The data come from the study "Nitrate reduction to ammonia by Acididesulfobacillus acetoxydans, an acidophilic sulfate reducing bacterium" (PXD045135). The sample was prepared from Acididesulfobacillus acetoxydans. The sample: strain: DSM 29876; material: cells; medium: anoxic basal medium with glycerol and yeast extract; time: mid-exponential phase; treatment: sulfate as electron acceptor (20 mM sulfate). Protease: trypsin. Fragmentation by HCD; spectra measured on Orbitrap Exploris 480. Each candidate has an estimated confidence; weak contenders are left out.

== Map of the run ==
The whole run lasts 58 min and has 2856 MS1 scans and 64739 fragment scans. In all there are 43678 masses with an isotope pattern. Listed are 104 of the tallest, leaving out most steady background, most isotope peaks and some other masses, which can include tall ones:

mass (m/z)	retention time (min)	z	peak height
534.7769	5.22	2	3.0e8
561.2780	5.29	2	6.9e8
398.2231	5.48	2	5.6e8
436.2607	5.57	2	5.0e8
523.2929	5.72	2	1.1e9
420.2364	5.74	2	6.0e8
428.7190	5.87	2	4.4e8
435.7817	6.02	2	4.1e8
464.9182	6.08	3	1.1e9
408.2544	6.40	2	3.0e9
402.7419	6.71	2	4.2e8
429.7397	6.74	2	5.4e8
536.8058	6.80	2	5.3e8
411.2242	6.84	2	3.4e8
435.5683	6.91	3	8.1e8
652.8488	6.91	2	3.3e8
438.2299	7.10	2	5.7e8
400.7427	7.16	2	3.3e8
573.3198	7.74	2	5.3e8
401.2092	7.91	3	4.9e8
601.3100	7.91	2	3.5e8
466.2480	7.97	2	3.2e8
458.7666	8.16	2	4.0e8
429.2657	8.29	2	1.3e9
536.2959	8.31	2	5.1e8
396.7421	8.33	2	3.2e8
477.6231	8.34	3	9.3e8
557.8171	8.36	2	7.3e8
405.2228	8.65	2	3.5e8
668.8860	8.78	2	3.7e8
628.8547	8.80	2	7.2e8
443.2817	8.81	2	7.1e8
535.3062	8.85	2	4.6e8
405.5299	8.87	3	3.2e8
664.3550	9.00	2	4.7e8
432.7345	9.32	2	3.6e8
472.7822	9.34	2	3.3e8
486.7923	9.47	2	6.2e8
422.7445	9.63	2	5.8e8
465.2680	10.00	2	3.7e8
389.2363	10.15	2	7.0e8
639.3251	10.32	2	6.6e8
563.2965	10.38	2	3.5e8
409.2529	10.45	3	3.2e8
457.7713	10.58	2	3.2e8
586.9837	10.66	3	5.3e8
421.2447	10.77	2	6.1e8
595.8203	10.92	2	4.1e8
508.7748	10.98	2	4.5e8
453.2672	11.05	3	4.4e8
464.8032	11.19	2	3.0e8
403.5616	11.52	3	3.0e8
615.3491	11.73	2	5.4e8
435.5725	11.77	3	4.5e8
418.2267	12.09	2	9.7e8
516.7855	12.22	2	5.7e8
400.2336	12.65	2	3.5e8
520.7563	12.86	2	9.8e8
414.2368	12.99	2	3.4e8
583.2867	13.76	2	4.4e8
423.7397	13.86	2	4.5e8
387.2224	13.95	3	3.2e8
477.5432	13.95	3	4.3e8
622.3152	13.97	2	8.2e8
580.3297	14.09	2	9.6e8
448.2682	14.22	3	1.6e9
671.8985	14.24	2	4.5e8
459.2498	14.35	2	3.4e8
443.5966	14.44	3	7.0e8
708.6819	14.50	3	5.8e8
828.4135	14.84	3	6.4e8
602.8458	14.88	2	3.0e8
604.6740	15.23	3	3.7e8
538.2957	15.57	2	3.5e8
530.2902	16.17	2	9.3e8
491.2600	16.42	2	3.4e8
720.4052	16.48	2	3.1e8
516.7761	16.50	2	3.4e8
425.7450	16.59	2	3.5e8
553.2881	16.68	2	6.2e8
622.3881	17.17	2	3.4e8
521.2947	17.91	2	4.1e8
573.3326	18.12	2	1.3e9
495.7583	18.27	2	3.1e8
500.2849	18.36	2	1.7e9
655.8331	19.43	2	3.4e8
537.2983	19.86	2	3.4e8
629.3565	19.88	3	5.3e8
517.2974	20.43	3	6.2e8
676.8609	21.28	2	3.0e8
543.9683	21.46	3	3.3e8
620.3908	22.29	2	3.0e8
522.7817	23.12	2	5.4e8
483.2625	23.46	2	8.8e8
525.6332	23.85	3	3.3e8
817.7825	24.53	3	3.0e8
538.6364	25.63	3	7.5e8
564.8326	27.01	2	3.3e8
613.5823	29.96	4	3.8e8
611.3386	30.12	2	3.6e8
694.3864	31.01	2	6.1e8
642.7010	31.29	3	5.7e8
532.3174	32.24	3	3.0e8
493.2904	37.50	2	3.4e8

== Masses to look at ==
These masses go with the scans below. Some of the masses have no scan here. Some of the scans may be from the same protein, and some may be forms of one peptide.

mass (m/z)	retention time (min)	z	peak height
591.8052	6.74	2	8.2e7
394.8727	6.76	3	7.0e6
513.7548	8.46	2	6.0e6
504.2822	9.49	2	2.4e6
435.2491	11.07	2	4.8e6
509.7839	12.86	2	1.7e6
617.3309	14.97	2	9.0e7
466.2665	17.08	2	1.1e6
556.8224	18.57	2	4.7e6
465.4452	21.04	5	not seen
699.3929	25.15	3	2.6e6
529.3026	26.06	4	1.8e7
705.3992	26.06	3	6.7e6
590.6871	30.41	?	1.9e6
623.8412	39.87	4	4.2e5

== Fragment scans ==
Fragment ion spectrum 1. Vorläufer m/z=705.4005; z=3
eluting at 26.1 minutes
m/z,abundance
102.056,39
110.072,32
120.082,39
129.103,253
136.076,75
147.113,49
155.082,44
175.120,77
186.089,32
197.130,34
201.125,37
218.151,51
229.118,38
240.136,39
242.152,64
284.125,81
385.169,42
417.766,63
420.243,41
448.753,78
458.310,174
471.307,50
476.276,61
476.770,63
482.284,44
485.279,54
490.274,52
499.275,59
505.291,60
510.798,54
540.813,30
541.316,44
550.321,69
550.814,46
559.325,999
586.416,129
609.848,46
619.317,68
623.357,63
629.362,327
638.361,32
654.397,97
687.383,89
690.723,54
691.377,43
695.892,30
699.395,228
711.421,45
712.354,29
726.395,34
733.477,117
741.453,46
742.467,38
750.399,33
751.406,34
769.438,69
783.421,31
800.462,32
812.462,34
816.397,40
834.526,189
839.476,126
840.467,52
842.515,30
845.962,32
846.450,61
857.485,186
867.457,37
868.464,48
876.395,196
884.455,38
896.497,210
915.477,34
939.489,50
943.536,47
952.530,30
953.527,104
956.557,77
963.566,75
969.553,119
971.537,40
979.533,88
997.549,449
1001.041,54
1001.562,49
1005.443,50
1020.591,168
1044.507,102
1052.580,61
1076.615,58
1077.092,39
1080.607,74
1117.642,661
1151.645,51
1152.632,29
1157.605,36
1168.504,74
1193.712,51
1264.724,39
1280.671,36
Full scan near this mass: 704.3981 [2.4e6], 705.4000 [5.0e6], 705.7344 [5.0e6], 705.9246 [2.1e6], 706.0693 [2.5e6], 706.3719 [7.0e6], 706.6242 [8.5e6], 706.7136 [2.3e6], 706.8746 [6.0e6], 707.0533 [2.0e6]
Peak labels: Imm-E at 102.056, Imm-F at 120.082, internal PG at 155.082, y1 at 175.120, internal GQ at 186.089, a2 at 201.125, b2 at 229.118, internal PGE at 284.125, y7²⁺ at 417.766, b8²⁺ at 420.243, b9²⁺ at 448.753, y4 at 458.310, y8²⁺ at 482.284, b10-H2O²⁺ at 490.274, b10²⁺ at 499.275, y9²⁺ at 510.798, b5 at 541.316, y10-H2O²⁺ at 550.321, y10-NH3²⁺ at 550.814, y10²⁺ at 559.325, y11²⁺ at 609.848, y12-H2O²⁺ at 629.362, y12²⁺ at 638.361, b6 at 654.397, parent-H2O³⁺ at 699.395, b7 at 711.421, y6 at 733.477, y7 at 834.526, b8 at 839.476, b9 at 896.497, y18²⁺ at 943.536, y8 at 963.566, a10 at 969.553, b10-H2O at 979.533, b10 at 997.549, y19²⁺ at 1001.041, y9 at 1020.591, y10 at 1117.642, b13 at 1280.671
Best hit: IDGRVIGQGTPGETFKGLLR
Estimated confidence: confident
Probably co-isolated: AAVYEPEMWDAK (2+, m/z 705.33): y1 at 147.113, y2 at 218.151, b3 at 242.152, y7 at 876.395, y8 at 1005.443, y9 at 1168.504

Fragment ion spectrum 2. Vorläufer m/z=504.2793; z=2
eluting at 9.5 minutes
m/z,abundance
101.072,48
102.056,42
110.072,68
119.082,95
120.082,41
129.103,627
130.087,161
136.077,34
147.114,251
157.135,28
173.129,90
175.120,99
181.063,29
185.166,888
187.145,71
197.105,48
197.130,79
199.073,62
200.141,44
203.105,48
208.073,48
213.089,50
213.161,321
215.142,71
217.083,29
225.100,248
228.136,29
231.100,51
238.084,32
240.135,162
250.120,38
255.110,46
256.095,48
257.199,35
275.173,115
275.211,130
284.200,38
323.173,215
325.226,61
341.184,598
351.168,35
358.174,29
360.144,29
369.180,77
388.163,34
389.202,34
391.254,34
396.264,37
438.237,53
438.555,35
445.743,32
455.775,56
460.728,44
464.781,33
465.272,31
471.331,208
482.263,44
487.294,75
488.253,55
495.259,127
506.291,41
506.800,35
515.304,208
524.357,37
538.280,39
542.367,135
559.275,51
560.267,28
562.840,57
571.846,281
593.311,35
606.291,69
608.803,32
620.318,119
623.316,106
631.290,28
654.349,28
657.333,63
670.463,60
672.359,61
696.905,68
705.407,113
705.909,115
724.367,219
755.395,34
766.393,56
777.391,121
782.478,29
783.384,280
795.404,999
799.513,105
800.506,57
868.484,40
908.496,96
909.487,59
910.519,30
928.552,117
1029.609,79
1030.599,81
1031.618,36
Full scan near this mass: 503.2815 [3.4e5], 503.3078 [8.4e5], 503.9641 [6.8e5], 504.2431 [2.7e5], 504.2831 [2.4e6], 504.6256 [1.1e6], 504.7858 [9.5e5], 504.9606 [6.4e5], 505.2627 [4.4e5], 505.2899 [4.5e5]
Peak labels: Imm-Q at 101.072, y1-H2O at 129.103, y1-NH3 at 130.087, Imm-Y at 136.077, y1 at 147.114, a2 at 185.166, y2-H2O at 200.141, b2 at 213.161, y3 at 275.173, b3 at 284.200, internal ATQG at 358.174, y8-H2O²⁺ at 389.202, y4 at 438.237, y9-H2O²⁺ at 445.743, y5 at 495.259, y6-NH3 at 606.291, y6 at 623.316, y7 at 724.367, y8-H2O at 777.391, y8 at 795.404, y9 at 908.496
Best hit: VIATQGYGAK
Estimated confidence: fairly confident

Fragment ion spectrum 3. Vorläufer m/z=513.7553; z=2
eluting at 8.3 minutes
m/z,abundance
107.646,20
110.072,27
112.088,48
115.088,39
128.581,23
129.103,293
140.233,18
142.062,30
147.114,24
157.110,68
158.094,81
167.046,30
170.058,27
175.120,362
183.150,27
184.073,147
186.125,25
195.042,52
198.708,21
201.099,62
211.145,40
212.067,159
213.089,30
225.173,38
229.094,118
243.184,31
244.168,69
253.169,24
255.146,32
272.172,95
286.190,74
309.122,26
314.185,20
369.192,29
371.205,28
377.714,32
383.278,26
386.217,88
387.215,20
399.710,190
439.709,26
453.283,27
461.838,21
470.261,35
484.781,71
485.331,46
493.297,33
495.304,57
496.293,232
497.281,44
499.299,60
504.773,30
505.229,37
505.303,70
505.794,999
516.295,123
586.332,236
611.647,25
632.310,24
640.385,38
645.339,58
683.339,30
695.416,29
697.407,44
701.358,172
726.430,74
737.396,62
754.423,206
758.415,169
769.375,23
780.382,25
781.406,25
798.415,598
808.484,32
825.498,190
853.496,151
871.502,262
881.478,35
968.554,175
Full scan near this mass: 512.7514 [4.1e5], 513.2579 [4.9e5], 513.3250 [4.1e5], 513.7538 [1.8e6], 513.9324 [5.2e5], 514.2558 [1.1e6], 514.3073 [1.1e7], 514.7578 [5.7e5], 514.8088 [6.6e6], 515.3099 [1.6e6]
Peak labels: Imm-R-NH3 at 112.088, y1-H2O at 157.110, y1-NH3 at 158.094, y1 at 175.120, a2 at 201.099, b2-NH3 at 212.067, b2 at 229.094, y2-NH3 at 255.146, y2 at 272.172, b3-NH3 at 309.122, y3-NH3 at 369.192, y3 at 386.217, y7²⁺ at 399.710, y4 at 499.299, y5 at 586.332, y6-H2O at 683.339, y6 at 701.358, y7 at 798.415
Best hit: NNPDSLNPR
Estimated confidence: confident
Probably co-isolated: RLIEQGGVR (2+, m/z 514.31): b3 at 383.278, b7 at 754.423, y7 at 758.415, b8 at 853.496, y8 at 871.502

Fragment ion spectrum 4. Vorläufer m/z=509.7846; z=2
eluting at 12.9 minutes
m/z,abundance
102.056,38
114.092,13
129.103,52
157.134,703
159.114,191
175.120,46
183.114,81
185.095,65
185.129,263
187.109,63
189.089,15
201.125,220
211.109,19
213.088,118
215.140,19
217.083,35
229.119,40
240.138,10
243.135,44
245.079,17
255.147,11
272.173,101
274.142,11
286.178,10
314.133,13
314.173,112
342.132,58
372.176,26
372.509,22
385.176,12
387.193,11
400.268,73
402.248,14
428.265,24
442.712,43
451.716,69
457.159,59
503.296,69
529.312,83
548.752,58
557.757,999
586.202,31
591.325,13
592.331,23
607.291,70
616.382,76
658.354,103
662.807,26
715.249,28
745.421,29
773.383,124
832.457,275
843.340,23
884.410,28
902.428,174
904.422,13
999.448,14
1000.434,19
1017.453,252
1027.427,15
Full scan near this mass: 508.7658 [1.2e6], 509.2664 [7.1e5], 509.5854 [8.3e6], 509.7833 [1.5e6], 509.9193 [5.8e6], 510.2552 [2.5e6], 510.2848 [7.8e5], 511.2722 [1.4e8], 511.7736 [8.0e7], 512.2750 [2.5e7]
Peak labels: Imm-E at 102.056, a2 at 159.114, y1 at 175.120, b2 at 187.109, b3 at 274.142, b4-H2O at 385.176, y3 at 402.248, y4 at 503.296, y5 at 616.382, y6 at 745.421, y7 at 832.457
Best hit: SVSEITQVR
Estimated confidence: fairly confident

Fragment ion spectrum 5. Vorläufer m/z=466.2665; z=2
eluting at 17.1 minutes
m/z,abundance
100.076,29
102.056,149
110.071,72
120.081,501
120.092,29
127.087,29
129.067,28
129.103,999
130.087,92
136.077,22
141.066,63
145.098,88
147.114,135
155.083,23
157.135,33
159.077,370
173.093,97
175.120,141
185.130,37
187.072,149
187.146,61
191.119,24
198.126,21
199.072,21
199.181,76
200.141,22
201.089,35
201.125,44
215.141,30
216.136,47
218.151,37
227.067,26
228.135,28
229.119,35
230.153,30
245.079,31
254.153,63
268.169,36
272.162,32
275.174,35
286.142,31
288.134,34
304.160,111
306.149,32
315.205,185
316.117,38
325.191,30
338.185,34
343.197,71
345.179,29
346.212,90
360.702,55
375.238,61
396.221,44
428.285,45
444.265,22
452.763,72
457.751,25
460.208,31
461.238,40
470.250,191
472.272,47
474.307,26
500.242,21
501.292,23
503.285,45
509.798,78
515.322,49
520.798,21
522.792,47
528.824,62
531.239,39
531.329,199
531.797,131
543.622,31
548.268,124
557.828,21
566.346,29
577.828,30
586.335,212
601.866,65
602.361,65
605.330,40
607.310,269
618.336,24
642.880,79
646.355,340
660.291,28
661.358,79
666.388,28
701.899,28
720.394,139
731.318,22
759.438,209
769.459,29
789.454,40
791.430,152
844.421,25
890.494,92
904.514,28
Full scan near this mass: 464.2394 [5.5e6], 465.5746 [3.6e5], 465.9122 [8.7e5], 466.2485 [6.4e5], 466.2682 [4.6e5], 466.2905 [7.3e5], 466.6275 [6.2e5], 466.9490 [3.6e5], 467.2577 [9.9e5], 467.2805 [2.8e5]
Peak labels: a2 at 145.098, b2-H2O at 155.083, b2 at 173.093, y1 at 175.120, b3-H2O at 268.169, y3 at 375.238, parent-NH3²⁺ at 457.751, y4 at 474.307, y5 at 531.329, y6 at 646.355, y7 at 759.438
Best hit: ATLDGVISR
Estimated confidence: confident
Probably co-isolated: DAFGTLAIHGTHR (3+, m/z 465.91): b2 at 187.072, y4 at 470.250, y5 at 607.310, y6 at 720.394, y7 at 791.430, y8 at 904.514

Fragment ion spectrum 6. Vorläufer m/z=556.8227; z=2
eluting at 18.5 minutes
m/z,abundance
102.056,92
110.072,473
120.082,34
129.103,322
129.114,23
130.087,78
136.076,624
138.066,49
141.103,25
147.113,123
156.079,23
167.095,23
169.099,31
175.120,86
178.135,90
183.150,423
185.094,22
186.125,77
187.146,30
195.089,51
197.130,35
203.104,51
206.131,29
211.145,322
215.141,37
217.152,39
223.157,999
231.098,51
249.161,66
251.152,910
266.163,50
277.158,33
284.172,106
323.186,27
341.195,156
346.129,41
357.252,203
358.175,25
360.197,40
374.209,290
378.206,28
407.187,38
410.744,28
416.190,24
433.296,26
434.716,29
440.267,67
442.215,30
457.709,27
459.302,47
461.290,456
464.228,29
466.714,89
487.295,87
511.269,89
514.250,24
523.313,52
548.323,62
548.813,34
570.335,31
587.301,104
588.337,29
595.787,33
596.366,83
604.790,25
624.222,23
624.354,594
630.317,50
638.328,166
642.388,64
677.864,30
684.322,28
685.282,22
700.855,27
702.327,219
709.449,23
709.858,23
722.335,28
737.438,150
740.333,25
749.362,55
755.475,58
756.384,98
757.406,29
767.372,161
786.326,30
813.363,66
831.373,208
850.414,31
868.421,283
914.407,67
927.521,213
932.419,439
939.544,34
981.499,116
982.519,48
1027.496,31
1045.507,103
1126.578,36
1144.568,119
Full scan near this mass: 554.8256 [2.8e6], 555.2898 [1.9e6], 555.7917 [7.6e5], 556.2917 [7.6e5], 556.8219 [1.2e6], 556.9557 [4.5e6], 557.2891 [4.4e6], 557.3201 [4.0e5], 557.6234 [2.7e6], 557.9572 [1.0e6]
Peak labels: y1-H2O at 129.103, y1-NH3 at 130.087, y1 at 147.113, b2-NH3 at 169.099, b2 at 186.125, y3 at 357.252, b4 at 358.175, y6 at 642.388, y7 at 755.475, y9 at 927.521
Best hit: GKGDLGLDPLK
Estimated confidence: fairly confident
Probably co-isolated: HIPIYLTEDM[Oxidation]VGHK (3+, m/z 556.96): b2 at 251.152, y2 at 284.172, y3 at 341.195, y4 at 440.267, b4 at 461.290, y5 at 587.301, b5 at 624.354, y6 at 702.327, b6 at 737.438, y7 at 831.373, y8 at 932.419, y9 at 1045.507

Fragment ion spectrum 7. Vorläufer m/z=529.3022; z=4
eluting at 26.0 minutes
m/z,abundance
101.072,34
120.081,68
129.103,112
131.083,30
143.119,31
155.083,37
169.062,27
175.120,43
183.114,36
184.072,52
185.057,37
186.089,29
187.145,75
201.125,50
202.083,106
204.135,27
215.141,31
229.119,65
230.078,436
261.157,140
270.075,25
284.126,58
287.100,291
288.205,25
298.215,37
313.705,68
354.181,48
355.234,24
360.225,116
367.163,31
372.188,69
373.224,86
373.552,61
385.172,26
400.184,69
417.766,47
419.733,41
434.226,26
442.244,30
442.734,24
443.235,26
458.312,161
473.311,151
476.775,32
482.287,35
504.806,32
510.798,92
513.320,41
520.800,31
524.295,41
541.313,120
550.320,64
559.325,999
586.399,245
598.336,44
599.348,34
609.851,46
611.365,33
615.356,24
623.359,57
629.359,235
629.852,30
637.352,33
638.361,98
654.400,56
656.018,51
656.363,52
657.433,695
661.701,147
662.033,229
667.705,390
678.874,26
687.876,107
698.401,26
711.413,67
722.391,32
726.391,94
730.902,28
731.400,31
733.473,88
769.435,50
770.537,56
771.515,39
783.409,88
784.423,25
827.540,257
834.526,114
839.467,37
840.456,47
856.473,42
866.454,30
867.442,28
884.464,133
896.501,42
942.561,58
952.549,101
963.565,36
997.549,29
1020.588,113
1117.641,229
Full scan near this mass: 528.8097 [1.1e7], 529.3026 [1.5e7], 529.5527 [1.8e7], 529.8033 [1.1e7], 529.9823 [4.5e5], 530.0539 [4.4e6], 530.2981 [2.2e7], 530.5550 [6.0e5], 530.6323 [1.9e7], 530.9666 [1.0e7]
The same neutral mass as scan 1, at another charge and at about the same time. Recurring here: that scan's y8, y8²⁺, y9, y9²⁺, y10, y10²⁺, y11²⁺ and y12²⁺.
Peak labels: Imm-Q at 101.072, Imm-F at 120.081, internal PG at 155.083, y1 at 175.120, internal GQ at 186.089, a2 at 201.125, b2 at 229.119, internal PGE at 284.126, y2 at 288.205, y10³⁺ at 373.224, internal TPGE at 385.172, y7²⁺ at 417.766, b4 at 442.244, y4 at 458.312, y8²⁺ at 482.287, y9²⁺ at 510.798, a5 at 513.320, b5 at 541.313, y10-H2O²⁺ at 550.320, y10²⁺ at 559.325, y11²⁺ at 609.851, y18³⁺ at 629.359, y12-NH3²⁺ at 629.852, y12²⁺ at 638.361, b6 at 654.400, y19³⁺ at 667.705, b7 at 711.413, y14-NH3²⁺ at 722.391, y14²⁺ at 730.902, y14²⁺ 13C at 731.400, y6 at 733.473, y7 at 834.526, b9 at 896.501, y8 at 963.565, b10 at 997.549, y9 at 1020.588, y10 at 1117.641
Best hit: IDGRVIGQGTPGETFKGLLR
Estimated confidence: confident
Probably co-isolated: NDGIAILVGGK (2+, m/z 528.81): y2 at 204.135, b2 at 230.078, y3 at 261.157, b3 at 287.100, y4 at 360.225, b4 at 400.184, y5 at 473.311, y6 at 586.399, y7 at 657.433, y9 at 827.540, y10 at 942.561

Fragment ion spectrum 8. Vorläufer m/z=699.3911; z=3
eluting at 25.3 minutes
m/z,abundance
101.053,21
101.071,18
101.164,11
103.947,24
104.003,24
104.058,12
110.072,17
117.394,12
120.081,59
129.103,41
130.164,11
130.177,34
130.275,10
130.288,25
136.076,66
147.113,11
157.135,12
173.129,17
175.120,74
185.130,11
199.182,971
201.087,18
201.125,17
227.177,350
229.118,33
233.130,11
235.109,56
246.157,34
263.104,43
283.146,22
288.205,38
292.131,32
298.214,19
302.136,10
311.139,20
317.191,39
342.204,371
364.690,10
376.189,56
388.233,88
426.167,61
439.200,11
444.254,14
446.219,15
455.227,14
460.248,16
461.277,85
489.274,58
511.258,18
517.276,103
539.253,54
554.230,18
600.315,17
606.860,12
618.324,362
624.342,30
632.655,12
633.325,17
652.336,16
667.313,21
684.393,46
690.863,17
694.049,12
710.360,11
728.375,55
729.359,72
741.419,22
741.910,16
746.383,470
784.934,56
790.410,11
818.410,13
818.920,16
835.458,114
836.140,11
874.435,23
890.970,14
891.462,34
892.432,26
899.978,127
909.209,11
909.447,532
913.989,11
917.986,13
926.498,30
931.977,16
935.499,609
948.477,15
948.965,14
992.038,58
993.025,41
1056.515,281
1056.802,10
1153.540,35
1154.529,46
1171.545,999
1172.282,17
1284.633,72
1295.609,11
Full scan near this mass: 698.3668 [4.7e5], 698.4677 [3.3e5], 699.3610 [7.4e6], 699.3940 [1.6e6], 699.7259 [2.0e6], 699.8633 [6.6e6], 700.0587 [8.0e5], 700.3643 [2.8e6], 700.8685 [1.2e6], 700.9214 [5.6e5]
Peak labels: Imm-Q at 101.071, y1 at 175.120, a2 at 199.182, b2 at 227.177, y2 at 288.205, b3 at 298.214, internal AET at 302.136, y7²⁺ at 444.254, y11²⁺ at 684.393, y12²⁺ at 741.419, y13²⁺ at 784.934, y14²⁺ at 835.458, y15-H2O²⁺ at 890.970, y15-NH3²⁺ at 891.462, y15²⁺ at 899.978, y16-H2O²⁺ at 926.498, y16²⁺ at 935.499, y17²⁺ at 992.038
Best hit: IIAETSNPNLRQTLQEIR
Estimated confidence: confident
Probably co-isolated: IIDFYQTEAAAR (2+, m/z 699.36): y2 at 246.157, b3 at 342.204, y4 at 388.233, b4 at 489.274, y5 at 517.276, y6 at 618.324, b5 at 652.336, y7 at 746.383, y8 at 909.447, y9 at 1056.515, y10 at 1171.545, y11 at 1284.633

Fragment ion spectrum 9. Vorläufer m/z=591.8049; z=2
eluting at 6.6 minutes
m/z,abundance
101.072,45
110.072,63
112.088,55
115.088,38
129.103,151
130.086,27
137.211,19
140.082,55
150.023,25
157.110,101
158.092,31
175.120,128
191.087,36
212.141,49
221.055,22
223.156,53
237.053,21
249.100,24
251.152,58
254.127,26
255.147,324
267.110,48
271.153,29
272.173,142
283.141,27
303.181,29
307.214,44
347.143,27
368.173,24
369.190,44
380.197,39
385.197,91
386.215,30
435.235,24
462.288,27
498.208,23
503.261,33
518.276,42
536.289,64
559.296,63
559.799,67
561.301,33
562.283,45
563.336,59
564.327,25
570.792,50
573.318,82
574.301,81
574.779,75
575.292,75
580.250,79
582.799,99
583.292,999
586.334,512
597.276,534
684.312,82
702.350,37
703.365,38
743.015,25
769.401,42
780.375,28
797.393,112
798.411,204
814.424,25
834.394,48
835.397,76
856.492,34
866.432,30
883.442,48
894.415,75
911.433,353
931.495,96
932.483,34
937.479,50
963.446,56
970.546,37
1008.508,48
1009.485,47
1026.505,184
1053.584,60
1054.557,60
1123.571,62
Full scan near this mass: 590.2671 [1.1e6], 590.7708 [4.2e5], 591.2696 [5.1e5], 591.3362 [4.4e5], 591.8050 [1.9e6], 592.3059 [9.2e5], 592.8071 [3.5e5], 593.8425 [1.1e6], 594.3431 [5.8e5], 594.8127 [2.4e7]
Relative to scan 3, this peptide measures about 156.10 Da heavier. The peaks in common include that scan's y1, y2, y3, y5 and y7. Shifted by that mass: that scan's b2 to 385.197 (b3 here).
Peak labels: Imm-R-NH3 at 112.088, y1-H2O at 157.110, y1-NH3 at 158.092, y1 at 175.120, b2-NH3 at 254.127, y2-NH3 at 255.147, b2 at 271.153, y2 at 272.173, b3-NH3 at 368.173, y3-NH3 at 369.190, b3 at 385.197, y3 at 386.215, b5-NH3 at 580.250, parent-H2O²⁺ at 582.799, parent-NH3²⁺ at 583.292, y5 at 586.334, b5 at 597.276, b6 at 684.312, a7 at 769.401, b7-NH3 at 780.375, b7 at 797.393, y7 at 798.411, a8 at 883.442, b8-NH3 at 894.415, b8 at 911.433, y9-NH3 at 1009.485, y9 at 1026.505
Best hit: RNNPDSLNPR
Estimated confidence: confident

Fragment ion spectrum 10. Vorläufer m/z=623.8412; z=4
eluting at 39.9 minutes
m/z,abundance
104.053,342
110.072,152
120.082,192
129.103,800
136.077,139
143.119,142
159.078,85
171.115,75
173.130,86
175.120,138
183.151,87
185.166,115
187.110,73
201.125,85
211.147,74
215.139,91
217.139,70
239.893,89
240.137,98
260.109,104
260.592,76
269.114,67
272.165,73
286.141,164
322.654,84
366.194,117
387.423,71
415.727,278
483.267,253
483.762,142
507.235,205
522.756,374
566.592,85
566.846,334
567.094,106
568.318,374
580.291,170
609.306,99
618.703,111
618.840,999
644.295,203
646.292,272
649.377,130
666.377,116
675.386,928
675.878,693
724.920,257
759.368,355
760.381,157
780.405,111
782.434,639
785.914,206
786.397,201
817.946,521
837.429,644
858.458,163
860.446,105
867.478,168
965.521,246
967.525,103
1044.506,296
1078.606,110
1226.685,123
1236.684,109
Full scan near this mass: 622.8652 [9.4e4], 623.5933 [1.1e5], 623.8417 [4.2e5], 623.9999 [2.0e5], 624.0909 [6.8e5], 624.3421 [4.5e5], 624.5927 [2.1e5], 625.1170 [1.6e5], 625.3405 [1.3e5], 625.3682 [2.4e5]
Peak labels: Imm-M at 104.053, Imm-Y at 136.077, internal VA-CO at 143.119, internal TG at 159.078, internal VA at 171.115, internal SL-CO at 173.130, y1 at 175.120, internal SL at 201.125, internal LT at 215.139, b2 at 260.109, internal VAD at 286.141, y9²⁺ at 483.267, b9²⁺ at 522.756, y11²⁺ at 568.318, y5 at 580.291, y12²⁺ at 618.840, b5 at 646.292, y13-H2O²⁺ at 666.377, y13²⁺ at 675.386, y14²⁺ at 724.920, b6 at 759.368, y7 at 780.405, y15²⁺ at 782.434, y16²⁺ at 817.946, y8 at 837.429, b7 at 858.458, y17²⁺ at 867.478, y9 at 965.521, b9 at 1044.506, y10 at 1078.606, y12 at 1236.684
Best hit: MQEKEIVADVLTGLKGSLGNYAR
Estimated confidence: confident

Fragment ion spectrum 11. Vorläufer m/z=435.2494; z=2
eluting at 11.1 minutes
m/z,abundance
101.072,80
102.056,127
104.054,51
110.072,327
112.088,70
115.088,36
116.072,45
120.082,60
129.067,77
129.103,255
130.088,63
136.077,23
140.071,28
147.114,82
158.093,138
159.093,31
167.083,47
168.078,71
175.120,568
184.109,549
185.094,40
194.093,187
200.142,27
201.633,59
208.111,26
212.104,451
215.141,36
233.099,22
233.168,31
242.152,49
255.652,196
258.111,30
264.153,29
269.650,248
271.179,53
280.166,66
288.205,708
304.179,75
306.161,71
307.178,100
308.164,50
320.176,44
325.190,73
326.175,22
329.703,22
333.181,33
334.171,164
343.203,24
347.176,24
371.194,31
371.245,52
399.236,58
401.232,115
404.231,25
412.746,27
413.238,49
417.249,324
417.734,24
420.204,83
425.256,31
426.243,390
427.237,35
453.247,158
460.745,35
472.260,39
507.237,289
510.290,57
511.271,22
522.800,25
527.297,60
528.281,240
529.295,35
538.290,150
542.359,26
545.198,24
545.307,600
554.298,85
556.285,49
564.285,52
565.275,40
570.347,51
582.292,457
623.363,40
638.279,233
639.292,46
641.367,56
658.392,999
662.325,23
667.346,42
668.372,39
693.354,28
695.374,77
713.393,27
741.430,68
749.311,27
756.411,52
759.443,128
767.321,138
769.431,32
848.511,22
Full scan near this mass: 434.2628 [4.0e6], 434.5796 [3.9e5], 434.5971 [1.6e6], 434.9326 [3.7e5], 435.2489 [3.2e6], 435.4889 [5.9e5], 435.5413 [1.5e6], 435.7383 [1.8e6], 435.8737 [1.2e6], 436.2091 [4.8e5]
Peak labels: a1 at 101.072, Imm-E at 102.056, Imm-R-NH3 at 112.088, y1-NH3 at 158.093, y1 at 175.120, a2 at 184.109, b2-H2O at 194.093, b2 at 212.104, internal LQ at 242.152, internal QE at 258.111, y4-H2O²⁺ at 264.153, y2-NH3 at 271.179, y2 at 288.205, b3-H2O at 307.178, b3-NH3 at 308.164, b3 at 325.190, y5²⁺ at 329.703, internal LQE at 371.194, y3-H2O at 399.236, y3 at 417.249, a4 at 425.256, parent-H2O²⁺ at 426.243, b4 at 453.247, y4-H2O at 527.297, y4-NH3 at 528.281, y4 at 545.307, a5 at 554.298, b5-H2O at 564.285, b5 at 582.292, y5-NH3 at 641.367, y5 at 658.392, b6 at 695.374, y6 at 741.430
Best hit: QT[Dehydrated]LQEIR
Estimated confidence: fairly confident

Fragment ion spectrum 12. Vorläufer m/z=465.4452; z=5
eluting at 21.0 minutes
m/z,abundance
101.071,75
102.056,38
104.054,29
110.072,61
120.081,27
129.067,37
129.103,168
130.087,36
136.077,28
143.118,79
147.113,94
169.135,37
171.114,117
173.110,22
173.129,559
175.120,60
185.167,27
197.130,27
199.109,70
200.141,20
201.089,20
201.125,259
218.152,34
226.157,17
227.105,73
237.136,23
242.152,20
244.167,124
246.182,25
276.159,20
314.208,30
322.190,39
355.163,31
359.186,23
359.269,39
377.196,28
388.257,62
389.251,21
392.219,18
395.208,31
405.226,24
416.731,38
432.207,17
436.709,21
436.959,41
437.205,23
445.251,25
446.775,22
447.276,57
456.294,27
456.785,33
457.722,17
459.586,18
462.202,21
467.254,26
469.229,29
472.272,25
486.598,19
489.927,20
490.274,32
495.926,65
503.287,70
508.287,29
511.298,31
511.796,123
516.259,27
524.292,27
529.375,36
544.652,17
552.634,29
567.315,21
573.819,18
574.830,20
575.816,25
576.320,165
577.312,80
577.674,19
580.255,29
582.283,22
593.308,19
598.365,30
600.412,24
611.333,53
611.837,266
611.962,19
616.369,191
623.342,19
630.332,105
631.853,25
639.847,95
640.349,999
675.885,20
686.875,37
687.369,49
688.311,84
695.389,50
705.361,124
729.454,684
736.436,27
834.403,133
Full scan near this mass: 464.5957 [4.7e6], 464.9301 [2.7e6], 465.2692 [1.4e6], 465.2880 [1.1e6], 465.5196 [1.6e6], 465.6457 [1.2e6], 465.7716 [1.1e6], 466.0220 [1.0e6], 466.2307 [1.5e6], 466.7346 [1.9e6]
Peak labels: no assignments
Best hit: no reliable match

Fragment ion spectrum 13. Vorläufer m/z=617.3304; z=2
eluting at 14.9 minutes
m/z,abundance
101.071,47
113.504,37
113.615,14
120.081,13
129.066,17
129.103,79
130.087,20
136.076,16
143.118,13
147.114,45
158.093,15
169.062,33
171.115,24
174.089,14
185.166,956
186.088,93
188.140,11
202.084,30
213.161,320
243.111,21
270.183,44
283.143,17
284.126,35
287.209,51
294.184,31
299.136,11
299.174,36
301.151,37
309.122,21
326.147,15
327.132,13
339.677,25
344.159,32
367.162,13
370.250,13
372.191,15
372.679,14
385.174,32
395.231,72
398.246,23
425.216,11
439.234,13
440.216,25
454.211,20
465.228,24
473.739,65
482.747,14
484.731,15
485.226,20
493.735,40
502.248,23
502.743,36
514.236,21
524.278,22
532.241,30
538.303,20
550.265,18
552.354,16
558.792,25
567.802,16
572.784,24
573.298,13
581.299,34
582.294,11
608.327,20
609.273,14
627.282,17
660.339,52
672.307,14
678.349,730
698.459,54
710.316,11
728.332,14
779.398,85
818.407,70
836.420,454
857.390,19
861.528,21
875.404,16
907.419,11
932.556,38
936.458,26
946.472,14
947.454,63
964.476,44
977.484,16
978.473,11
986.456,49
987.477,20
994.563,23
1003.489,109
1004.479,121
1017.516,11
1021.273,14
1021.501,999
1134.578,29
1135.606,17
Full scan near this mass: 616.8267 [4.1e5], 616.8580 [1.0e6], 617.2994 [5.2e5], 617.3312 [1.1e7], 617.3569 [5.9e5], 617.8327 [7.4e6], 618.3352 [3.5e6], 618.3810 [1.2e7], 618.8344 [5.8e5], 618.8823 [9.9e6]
Peak labels: Imm-Q at 101.071, Imm-F at 120.081, y1-H2O at 129.103, y1-NH3 at 130.087, internal IG-CO at 143.118, y1 at 147.114, internal GQ-CO at 158.093, internal IG at 171.115, a2 at 185.166, internal GQ at 186.088, b2 at 213.161, internal GQG at 243.111, b3 at 270.183, internal PGE at 284.126, y2 at 294.184, internal IGQ at 299.174, y6²⁺ at 339.677, internal GQGT at 344.159, a4 at 370.250, internal TPGE at 385.174, y3 at 395.231, b4 at 398.246, y9-H2O²⁺ at 473.739, y9²⁺ at 482.747, y10-H2O²⁺ at 502.248, y10-NH3²⁺ at 502.743, y4 at 524.278, internal PGETF at 532.241, b6-H2O at 538.303, y11-H2O²⁺ at 558.792, y11²⁺ at 567.802, y5 at 581.299, parent-H2O²⁺ at 608.327, y6-H2O at 660.339, y6 at 678.349, y7 at 779.398, y8-H2O at 818.407, y8 at 836.420, y9-H2O at 946.472, y9-NH3 at 947.454, y9 at 964.476, y10-H2O at 1003.489, y10-NH3 at 1004.479, y10 at 1021.501, y11 at 1134.578
Best hit: VIGQGTPGETFK
Estimated confidence: confident

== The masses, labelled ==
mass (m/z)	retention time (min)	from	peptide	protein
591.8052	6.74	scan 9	RNNPDSLNPR	ilvE
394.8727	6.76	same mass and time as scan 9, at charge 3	RNNPDSLNPR	ilvE
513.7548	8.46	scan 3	NNPDSLNPR	ilvE
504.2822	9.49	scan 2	VIATQGYGAK	threonine ammonia-lyase (A0A8S0XUL3)
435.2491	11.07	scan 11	QT[Dehydrated]LQEIR	Coat F domain (A0A8S0XYI2)
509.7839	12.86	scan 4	SVSEITQVR	Coat F domain (A0A8S0XYI2)
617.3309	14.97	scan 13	VIGQGTPGETFK	ilvE
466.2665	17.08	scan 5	ATLDGVISR	threonine ammonia-lyase (A0A8S0XUL3)
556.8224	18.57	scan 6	GKGDLGLDPLK	ilvE
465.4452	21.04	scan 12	unassigned	-
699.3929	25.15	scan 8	IIAETSNPNLRQTLQEIR	Coat F domain (A0A8S0XYI2)
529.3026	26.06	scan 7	IDGRVIGQGTPGETFKGLLR	ilvE
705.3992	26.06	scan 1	IDGRVIGQGTPGETFKGLLR	ilvE
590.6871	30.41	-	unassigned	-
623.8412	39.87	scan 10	MQEKEIVADVLTGLKGSLGNYAR	Coat F domain (A0A8S0XYI2)

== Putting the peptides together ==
- Scans 1, 3, 6, 7, 9 and 13: 5 peptides of Branched-chain-amino-acid aminotransferase (ilvE, A0A8S0WG78). These scans cover residues 96-106, 140-149 and 258-277 of its 292 residues.
- Scans 2 and 5: 2 peptides of threonine ammonia-lyase (DEACI_0163, A0A8S0XUL3). These scans cover residues 13-21 and 108-117 of its 402 residues.
- Scans 4, 8, 10 and 11: 4 peptides of Coat F domain (DEACI_2870, A0A8S0XYI2). These scans cover residues 1-41 and 68-76 of its 82 residues.